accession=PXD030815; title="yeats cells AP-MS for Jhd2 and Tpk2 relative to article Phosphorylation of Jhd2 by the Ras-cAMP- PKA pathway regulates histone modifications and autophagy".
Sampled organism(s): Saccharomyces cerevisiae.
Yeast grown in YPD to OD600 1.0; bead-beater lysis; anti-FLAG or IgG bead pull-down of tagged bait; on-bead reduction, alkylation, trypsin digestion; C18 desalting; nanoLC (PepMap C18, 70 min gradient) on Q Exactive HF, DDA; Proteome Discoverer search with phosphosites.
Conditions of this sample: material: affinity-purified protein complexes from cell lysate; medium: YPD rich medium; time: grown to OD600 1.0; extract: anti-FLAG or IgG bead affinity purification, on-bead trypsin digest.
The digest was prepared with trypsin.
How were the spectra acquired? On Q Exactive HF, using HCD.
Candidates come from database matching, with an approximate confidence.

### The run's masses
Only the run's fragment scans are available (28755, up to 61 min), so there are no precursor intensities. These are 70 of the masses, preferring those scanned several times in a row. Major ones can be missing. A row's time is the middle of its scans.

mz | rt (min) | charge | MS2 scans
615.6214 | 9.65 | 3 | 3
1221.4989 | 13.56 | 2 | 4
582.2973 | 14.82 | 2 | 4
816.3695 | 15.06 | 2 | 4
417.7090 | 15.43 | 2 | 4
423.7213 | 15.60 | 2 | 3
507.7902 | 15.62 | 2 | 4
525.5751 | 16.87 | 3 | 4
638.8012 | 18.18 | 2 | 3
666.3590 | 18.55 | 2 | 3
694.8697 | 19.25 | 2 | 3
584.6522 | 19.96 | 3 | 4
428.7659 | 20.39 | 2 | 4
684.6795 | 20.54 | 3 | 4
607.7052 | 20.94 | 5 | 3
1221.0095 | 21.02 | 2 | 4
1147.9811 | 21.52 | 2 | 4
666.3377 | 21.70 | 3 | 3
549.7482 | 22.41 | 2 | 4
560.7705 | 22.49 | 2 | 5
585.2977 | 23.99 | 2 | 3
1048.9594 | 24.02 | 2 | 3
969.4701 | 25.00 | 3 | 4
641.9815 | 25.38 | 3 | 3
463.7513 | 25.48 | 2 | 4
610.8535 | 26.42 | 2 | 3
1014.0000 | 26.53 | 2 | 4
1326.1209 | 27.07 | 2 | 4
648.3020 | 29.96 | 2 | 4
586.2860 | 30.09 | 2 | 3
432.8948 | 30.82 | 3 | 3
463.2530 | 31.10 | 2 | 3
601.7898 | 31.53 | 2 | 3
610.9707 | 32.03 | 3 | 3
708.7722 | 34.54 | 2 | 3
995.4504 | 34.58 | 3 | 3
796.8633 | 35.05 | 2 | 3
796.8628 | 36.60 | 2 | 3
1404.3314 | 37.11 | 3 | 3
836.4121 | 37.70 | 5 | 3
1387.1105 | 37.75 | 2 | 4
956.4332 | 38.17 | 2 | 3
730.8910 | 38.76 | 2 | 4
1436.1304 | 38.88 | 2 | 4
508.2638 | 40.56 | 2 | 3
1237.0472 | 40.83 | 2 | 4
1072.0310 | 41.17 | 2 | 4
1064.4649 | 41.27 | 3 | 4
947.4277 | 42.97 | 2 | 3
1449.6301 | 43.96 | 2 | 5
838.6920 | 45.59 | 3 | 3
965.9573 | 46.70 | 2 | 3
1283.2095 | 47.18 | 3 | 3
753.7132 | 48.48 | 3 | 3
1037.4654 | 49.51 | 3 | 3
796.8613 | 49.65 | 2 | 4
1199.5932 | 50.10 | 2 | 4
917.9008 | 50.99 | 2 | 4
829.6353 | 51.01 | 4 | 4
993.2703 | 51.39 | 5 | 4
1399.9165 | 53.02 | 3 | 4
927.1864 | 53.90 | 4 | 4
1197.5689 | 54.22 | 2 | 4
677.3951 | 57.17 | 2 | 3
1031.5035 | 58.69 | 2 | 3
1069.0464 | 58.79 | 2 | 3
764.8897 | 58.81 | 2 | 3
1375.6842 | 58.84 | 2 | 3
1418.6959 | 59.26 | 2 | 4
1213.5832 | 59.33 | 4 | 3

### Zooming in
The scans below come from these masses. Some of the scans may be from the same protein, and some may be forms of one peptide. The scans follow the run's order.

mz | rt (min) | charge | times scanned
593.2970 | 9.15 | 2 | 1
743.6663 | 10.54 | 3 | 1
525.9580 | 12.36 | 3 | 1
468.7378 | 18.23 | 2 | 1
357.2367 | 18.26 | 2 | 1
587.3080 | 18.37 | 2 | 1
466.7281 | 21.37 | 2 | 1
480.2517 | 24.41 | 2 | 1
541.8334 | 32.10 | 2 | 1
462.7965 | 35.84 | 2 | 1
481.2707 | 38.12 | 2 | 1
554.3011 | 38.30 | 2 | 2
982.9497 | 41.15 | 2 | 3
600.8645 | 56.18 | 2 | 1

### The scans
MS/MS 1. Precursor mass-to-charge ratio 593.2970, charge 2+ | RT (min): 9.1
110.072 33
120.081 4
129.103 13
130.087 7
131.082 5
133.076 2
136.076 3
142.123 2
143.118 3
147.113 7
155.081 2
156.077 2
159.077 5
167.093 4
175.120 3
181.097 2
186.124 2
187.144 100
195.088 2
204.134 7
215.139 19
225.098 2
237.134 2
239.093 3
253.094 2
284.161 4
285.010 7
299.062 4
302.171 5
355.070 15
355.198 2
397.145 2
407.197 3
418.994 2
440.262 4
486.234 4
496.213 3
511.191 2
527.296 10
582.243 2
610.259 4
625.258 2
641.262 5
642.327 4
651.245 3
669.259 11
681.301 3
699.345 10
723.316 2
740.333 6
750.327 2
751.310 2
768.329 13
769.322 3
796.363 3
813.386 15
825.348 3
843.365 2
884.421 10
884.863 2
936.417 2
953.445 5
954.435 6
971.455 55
Candidates, best first: {"TISANGDSHVGK": "almost certain"}
From: Heat shock protein 60, mitochondrial (HSP60, P19882)
Annotation: 110.07 [imm H], 129.10 [y1-H2O], 130.09 [y1-NH3], 131.08 [int SA-CO], 147.11 [y1], 159.08 [int SA], 186.12 [y2-H2O], 187.14 [a2], 204.13 [y2], 215.14 [b2], 225.10 [int SH], 237.13 [int HV], 284.16 [b3-H2O], 302.17 [b3], 355.20 [b4-H2O], 397.15 [int GDSH], 407.20 [y8²⁺], 440.26 [y4], 486.23 [y10²⁺], 527.30 [y5], 642.33 [y6], 699.35 [y7], 796.36 [y8-NH3], 813.39 [y8], 884.42 [y9], 953.45 [y10-H2O], 954.44 [y10-NH3], 971.46 [y10]

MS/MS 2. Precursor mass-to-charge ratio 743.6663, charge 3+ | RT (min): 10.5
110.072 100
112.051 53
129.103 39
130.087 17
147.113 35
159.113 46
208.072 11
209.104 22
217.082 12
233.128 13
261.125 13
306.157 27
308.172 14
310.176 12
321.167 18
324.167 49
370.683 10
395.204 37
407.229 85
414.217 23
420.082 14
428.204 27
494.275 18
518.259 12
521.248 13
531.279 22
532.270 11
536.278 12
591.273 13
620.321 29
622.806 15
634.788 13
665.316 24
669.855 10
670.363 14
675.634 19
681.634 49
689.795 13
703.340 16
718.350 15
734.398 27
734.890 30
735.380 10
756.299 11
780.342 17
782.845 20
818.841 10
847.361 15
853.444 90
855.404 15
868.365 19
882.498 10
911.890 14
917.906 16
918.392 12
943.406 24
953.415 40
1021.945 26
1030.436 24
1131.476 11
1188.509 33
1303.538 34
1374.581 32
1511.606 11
Candidates, best first: {"SVHAVHSHADGTSYDEEPYK": "almost certain"}
From: Dolichyl-diphosphooligosaccharide--protein glycosyltransferase subunit WBP1 (WBP1, P33767)
Annotation: 110.07 [imm H], 129.10 [y1-H2O], 130.09 [y1-NH3], 147.11 [y1], 159.11 [a2], 209.10 [int HA], 233.13 [int PY-CO], 261.13 [int PY], 306.16 [b3-H2O], 308.17 [int VHA], 310.18 [y2], 324.17 [b3], 395.20 [b4], 407.23 [y3], 494.28 [b5], 518.26 [y4-H2O], 521.25 [b10²⁺], 536.28 [y4], 591.27 [b12-H2O²⁺], 634.79 [b13-H2O²⁺], 665.32 [y5], 681.63 [y18³⁺], 780.34 [y6], 782.85 [b15²⁺], 847.36 [b16²⁺], 868.37 [y15²⁺], 911.89 [b17²⁺], 917.91 [y16²⁺], 943.41 [y7], 953.42 [y17²⁺], 1021.95 [y18²⁺], 1030.44 [y8], 1131.48 [y9], 1188.51 [y10], 1303.54 [y11], 1374.58 [y12]

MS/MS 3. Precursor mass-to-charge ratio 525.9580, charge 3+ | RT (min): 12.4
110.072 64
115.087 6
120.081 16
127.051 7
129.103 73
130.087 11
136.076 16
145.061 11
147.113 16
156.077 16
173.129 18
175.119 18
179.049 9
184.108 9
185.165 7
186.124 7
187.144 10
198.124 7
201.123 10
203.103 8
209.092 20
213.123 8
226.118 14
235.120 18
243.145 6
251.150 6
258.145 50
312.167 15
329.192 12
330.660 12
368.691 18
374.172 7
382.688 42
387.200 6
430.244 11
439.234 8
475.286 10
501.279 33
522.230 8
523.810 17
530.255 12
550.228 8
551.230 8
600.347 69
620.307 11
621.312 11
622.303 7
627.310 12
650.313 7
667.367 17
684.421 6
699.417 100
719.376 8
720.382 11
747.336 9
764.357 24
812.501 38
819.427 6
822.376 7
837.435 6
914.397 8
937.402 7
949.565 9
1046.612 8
Candidates, best first: {"NKDTAPHIVVATPGR": "almost certain"}
From: ATP-dependent RNA helicase SUB2 (SUB2, Q07478)
Annotation: 110.07 [imm H], 175.12 [y1], 226.12 [b2-NH3], 235.12 [int PH], 243.15 [b2], 251.15 [int HI], 312.17 [y3-NH3], 329.19 [y3], 374.17 [b7-NH3²⁺], 382.69 [b7²⁺], 430.24 [y4], 439.23 [b8²⁺], 475.29 [y9²⁺], 501.28 [y5], 523.81 [y10²⁺], 530.26 [b5], 600.35 [y6], 627.31 [b6], 667.37 [y13²⁺], 699.42 [y7], 747.34 [b7-NH3], 812.50 [y8], 949.57 [y9], 1046.61 [y10]

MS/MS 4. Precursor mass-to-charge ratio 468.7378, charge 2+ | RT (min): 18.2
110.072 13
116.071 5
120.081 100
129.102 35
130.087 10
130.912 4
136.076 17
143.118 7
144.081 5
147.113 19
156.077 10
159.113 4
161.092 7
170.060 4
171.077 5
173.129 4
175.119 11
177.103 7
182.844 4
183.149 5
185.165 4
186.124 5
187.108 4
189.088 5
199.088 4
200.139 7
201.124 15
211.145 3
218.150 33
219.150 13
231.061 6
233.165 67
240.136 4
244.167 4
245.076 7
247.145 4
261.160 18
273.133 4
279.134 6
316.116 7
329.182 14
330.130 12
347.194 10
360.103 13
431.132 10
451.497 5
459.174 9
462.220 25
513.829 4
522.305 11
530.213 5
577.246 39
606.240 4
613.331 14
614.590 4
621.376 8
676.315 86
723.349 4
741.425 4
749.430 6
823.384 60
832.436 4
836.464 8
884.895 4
Candidates, best first: {"IFVDDEAK": "almost certain"}
From: ATP-dependent RNA helicase SUB2 (SUB2, Q07478)
Annotation: 120.08 [imm F], 129.10 [y1-H2O], 130.09 [y1-NH3], 147.11 [y1], 200.14 [y2-H2O], 201.12 [y2-NH3], 218.15 [y2], 219.15 [int FV-CO], 231.06 [int DD], 233.17 [a2], 245.08 [int DE], 247.15 [int FV], 261.16 [b2], 316.12 [int DEA], 329.18 [y3-H2O], 330.13 [int VDD], 347.19 [y3], 360.10 [int DDE], 459.17 [int VDDE], 462.22 [y4], 577.25 [y5], 676.32 [y6], 823.38 [y7]

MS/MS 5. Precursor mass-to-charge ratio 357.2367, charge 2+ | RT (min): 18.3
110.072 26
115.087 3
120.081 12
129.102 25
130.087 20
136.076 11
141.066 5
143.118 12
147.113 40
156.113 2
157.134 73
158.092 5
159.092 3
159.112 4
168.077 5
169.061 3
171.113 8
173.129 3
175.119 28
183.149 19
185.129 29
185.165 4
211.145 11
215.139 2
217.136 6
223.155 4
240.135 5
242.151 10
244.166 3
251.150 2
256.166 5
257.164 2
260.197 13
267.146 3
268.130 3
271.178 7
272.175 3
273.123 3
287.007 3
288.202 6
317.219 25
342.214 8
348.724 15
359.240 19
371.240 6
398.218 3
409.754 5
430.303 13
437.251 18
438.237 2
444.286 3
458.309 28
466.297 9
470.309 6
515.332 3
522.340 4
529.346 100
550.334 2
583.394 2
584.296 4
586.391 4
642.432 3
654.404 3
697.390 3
Candidates, best first: {"ALAVAIR": "almost certain"}
From: [NU+] prion formation protein 1 (NEW1, Q08972) (or a close relative)
Annotation: 143.12 [int AV-CO], 157.13 [a2], 158.09 [y1-NH3], 171.11 [int AV], 175.12 [y1], 185.13 [b2], 242.15 [int AVA], 256.17 [b3], 271.18 [y2-NH3], 288.20 [y2], 342.21 [y3-NH3], 348.72 [precursor-NH3²⁺], 359.24 [y3], 458.31 [y4], 529.35 [y5], 642.43 [y6]

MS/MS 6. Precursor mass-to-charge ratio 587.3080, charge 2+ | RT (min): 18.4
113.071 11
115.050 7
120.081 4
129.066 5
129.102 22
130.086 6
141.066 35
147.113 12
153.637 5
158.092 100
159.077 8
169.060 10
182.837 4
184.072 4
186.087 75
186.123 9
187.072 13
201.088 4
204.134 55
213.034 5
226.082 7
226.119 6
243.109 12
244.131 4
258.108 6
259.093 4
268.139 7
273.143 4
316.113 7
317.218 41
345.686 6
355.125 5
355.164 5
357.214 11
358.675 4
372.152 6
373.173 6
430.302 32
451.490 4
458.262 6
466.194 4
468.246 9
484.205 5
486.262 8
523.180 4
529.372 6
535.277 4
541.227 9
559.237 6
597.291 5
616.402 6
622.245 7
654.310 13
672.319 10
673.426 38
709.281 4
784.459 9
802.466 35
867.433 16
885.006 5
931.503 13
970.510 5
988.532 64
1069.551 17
Candidates, best first: {"NAGEEGSVIIGK": "almost certain"}
From: Heat shock protein 60, mitochondrial (HSP60, P19882)
Annotation: 129.07 [int AG], 129.10 [y1-H2O], 130.09 [y1-NH3], 147.11 [y1], 158.09 [a2], 159.08 [int GE-CO], 169.06 [b2-NH3], 186.09 [b2], 186.12 [y2-H2O], 187.07 [int GE], 204.13 [y2], 226.08 [b3-NH3], 226.12 [int GSV-H2O], 243.11 [b3], 244.13 [int GSV], 258.11 [int AGE], 259.09 [int EE], 316.11 [int GEE], 317.22 [y3], 355.13 [b4-NH3], 357.21 [int GSVI], 372.15 [b4], 373.17 [int EGSV], 430.30 [y4], 529.37 [y5], 616.40 [y6], 673.43 [y7], 784.46 [y8-H2O], 802.47 [y8], 931.50 [y9], 988.53 [y10]

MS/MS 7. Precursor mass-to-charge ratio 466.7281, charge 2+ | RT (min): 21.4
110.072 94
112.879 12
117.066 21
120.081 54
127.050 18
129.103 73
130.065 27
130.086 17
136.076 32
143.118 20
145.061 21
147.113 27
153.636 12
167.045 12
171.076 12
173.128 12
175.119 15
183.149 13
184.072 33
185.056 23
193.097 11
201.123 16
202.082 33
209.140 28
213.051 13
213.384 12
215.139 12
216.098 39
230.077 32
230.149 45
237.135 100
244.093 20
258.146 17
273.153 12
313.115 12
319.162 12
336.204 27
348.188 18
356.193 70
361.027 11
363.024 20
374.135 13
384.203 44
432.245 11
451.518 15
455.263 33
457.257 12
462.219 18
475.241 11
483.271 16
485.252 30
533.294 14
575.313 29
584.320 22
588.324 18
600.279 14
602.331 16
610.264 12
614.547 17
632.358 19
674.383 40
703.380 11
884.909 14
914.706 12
Candidates, best first: {"AGSEINWR": "less likely"}
From: Fatty acid synthase subunit beta (FAS1, P07149), if the peptide is right
Annotation: 175.12 [y1], 216.10 [b3], 475.24 [y3], 588.32 [y4]

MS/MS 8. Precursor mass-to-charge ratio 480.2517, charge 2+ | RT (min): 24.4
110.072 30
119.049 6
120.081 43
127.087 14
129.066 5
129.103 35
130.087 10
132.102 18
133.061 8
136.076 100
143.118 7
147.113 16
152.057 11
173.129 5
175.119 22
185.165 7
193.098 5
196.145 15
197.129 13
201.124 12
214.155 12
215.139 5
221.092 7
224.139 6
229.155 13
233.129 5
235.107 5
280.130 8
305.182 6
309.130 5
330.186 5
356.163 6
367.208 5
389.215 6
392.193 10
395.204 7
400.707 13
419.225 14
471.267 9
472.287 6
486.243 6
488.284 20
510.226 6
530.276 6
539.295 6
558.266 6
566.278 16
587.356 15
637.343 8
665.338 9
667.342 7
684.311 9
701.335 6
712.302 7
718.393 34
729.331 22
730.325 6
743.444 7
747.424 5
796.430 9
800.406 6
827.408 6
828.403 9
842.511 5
Candidates, best first: {"YGSLHGNVL": "highly likely"}
From: D-2-hydroxyglutarate--pyruvate transhydrogenase DLD3 (DLD3, P39976)
Annotation: 110.07 [imm H], 132.10 [y1], 136.08 [imm Y], 193.10 [a2], 221.09 [b2], 280.13 [a3], 309.13 [int HGN], 356.16 [b7-H2O²⁺], 395.20 [int GSLH], 530.28 [a5], 539.30 [y5], 558.27 [b5], 701.34 [a7], 712.30 [b7-NH3], 729.33 [b7], 796.43 [y8], 800.41 [a8], 828.40 [b8]

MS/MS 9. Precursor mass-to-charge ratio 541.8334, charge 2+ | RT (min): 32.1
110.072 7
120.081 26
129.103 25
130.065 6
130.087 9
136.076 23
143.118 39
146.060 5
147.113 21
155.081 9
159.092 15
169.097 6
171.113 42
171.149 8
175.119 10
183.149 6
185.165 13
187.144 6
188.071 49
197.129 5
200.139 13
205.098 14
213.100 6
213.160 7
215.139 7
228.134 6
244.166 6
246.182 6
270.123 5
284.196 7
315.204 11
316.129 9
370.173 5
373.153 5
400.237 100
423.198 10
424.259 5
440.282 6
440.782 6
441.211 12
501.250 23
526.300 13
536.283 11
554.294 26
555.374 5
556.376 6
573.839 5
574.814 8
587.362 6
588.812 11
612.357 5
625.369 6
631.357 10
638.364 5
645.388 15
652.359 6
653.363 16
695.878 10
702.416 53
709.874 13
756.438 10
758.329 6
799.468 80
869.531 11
Candidates, best first: {"GILPGGGTALVK": "almost certain"}
From: Heat shock protein 60, mitochondrial (HSP60, P19882)
Annotation: 129.10 [y1-H2O], 130.09 [y1-NH3], 143.12 [a2], 147.11 [y1], 155.08 [int PG], 171.11 [b2], 185.17 [int LV-CO], 213.16 [int LV], 246.18 [y2], 284.20 [b3], 370.17 [int PGGGT], 400.24 [y9²⁺], 441.21 [int PGGGTA], 625.37 [a8], 645.39 [y7], 653.36 [b8], 702.42 [y8], 799.47 [y9]

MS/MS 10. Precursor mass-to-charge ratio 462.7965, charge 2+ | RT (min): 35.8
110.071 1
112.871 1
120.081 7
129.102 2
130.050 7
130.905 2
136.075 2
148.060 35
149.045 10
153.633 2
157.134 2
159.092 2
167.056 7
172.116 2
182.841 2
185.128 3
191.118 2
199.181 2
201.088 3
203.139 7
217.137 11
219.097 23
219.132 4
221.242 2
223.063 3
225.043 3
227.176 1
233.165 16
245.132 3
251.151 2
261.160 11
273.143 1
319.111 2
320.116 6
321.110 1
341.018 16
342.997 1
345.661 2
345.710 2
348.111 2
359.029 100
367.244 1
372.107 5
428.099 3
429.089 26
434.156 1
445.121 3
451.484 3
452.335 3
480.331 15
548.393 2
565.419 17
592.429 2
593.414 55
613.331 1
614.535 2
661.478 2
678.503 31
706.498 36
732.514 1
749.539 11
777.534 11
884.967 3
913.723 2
Candidates, best first: {"RPLLIIAE": "almost certain"}
From: Heat shock protein 60, mitochondrial (HSP60, P19882)
Annotation: 130.05 [y1-H2O], 148.06 [y1], 201.09 [y2-H2O], 219.10 [y2], 367.24 [b3], 452.34 [a4], 480.33 [b4], 565.42 [a5], 593.41 [b5], 678.50 [a6], 706.50 [b6], 749.54 [a7], 777.53 [b7]

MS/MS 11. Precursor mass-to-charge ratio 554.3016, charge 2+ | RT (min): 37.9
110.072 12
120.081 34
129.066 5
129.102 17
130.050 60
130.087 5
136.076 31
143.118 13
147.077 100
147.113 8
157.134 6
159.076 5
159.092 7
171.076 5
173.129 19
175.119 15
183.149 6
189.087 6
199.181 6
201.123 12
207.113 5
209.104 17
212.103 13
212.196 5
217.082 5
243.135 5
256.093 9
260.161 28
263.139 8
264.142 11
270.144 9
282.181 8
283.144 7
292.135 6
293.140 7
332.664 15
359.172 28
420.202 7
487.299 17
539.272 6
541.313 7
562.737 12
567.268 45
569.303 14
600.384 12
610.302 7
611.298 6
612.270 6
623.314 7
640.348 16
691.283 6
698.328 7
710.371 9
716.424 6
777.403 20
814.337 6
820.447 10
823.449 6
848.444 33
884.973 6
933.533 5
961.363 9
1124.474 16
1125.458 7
Candidates, best first: {"AHPNFPIALQ": "almost certain"}
From: Fatty acid synthase subunit beta (FAS1, P07149)
Annotation: 110.07 [imm H], 120.08 [imm F], 129.07 [y1-H2O], 130.05 [y1-NH3], 147.08 [y1], 209.10 [b2], 212.10 [int PN], 243.14 [y2-NH3], 260.16 [y2], 282.18 [int PIA], 332.66 [b6²⁺], 359.17 [int PNF], 420.20 [b4], 539.27 [a5], 567.27 [b5], 640.35 [int PNFPIA], 777.40 [b7], 820.45 [a8], 848.44 [b8]

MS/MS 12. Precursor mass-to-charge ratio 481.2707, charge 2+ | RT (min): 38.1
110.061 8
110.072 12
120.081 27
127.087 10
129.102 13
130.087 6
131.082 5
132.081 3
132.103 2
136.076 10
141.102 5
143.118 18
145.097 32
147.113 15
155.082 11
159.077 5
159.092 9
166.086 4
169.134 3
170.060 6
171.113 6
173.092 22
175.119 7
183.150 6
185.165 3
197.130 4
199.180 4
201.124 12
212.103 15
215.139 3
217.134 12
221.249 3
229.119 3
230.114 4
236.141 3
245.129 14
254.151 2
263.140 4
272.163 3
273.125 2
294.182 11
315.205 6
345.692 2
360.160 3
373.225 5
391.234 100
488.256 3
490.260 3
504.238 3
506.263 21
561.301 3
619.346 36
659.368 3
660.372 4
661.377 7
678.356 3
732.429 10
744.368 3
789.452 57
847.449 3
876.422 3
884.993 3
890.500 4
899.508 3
Candidates, best first: {"ATGIIDPFK": "almost certain"}
From: Heat shock protein 60, mitochondrial (HSP60, P19882)
Annotation: 120.08 [imm F], 129.10 [y1-H2O], 130.09 [y1-NH3], 131.08 [int TG-CO], 143.12 [int GI-CO], 145.10 [a2], 147.11 [y1], 155.08 [b2-H2O], 159.08 [int TG], 171.11 [int GI], 173.09 [b2], 201.12 [int ID-CO], 212.10 [b3-H2O], 217.13 [int PF-CO], 229.12 [int ID], 230.11 [b3], 245.13 [int PF], 254.15 [int TGI-H2O], 272.16 [int TGI], 294.18 [y2], 373.23 [y3-H2O], 391.23 [y3], 488.26 [y4-H2O], 506.26 [y4], 619.35 [y5], 732.43 [y6], 789.45 [y7], 890.50 [y8]

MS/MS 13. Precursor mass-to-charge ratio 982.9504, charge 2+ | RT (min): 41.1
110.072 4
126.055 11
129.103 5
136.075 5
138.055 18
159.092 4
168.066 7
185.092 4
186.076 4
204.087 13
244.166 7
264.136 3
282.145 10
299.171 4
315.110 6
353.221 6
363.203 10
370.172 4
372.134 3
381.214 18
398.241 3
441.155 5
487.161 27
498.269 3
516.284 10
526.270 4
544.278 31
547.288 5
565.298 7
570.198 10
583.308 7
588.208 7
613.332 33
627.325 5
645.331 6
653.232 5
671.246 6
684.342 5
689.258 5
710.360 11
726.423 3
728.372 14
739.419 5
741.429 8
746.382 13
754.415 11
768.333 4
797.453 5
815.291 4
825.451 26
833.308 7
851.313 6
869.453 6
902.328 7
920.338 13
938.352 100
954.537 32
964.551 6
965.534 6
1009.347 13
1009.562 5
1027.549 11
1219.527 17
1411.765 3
Candidates, best first: {"TTPPSVYPLAPGC(+57.02)GDTTGSS": "about even"}
Annotation: 136.08 [imm Y], 185.09 [b2-H2O], 282.15 [b3-H2O], 315.11 [int PGC(+57.02)], 372.13 [int PGC(+57.02)G], 381.21 [int PPSV], 487.16 [int PGC(+57.02)GD], 544.28 [int PPSVY], 565.30 [b6-H2O], 583.31 [b6], 588.21 [int PGC(+57.02)GDT], 920.34 [y10-H2O], 938.35 [y10], 1027.55 [b10], 1219.53 [y13]

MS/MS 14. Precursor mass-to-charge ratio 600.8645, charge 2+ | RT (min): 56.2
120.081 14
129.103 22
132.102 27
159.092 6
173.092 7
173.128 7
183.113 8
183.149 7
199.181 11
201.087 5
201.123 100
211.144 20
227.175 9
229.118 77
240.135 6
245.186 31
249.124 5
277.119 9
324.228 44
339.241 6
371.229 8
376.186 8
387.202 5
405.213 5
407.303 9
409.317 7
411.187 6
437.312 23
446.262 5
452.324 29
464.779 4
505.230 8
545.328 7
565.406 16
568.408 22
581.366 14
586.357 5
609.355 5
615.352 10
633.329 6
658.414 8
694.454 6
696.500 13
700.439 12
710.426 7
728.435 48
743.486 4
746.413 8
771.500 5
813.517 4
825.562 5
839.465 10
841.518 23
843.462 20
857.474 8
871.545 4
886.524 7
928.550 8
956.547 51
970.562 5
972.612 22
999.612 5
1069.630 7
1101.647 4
Candidates, best first: {"VEFEKPLLLL": "almost certain"}
From: Heat shock protein 60, mitochondrial (HSP60, P19882)
Annotation: 120.08 [imm F], 132.10 [y1], 183.15 [int PL-CO], 201.12 [a2], 211.14 [int PL], 227.18 [y2-H2O], 229.12 [b2], 245.19 [y2], 249.12 [int EF-CO], 277.12 [int EF], 324.23 [int PLL], 339.24 [int KPL], 376.19 [b3], 387.20 [int FEK-H2O], 405.21 [int FEK], 437.31 [int PLLL], 452.32 [int KPLL], 505.23 [b4], 568.41 [y5], 633.33 [b5], 696.50 [y6], 843.46 [b7], 928.55 [a8], 956.55 [b8], 972.61 [y8], 1069.63 [b9], 1101.65 [y9]

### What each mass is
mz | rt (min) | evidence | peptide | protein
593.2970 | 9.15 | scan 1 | TISANGDSHVGK | HSP60
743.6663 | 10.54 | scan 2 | SVHAVHSHADGTSYDEEPYK | WBP1
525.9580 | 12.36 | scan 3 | NKDTAPHIVVATPGR | SUB2
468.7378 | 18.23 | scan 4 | IFVDDEAK | SUB2
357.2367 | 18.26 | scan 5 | ALAVAIR | NEW1 (or a close relative)
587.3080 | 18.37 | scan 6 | NAGEEGSVIIGK | HSP60
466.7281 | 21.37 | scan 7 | AGSEINWR (only a guess) | FAS1, if the peptide is right
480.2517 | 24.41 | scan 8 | YGSLHGNVL | DLD3
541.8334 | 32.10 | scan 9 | GILPGGGTALVK | HSP60
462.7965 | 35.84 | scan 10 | RPLLIIAE | HSP60
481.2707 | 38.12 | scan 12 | ATGIIDPFK | HSP60
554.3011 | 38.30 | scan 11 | AHPNFPIALQ | FAS1
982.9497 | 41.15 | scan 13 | TTPPSVYPLAPGC(+57.02)GDTTGSS (uncertain) | -
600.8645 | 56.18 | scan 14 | VEFEKPLLLL | HSP60

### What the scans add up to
- Scans 1, 6, 9, 10, 12 and 14: 6 peptides of Heat shock protein 60, mitochondrial (HSP60, P19882). These scans cover residues 170-181, 234-243, 266-273, 432-443, 479-490 and 515-523 of its 572 residues.
- Scans 3 and 4: 2 peptides of ATP-dependent RNA helicase SUB2 (SUB2, Q07478). These scans cover residues 180-194 and 268-275 of its 446 residues.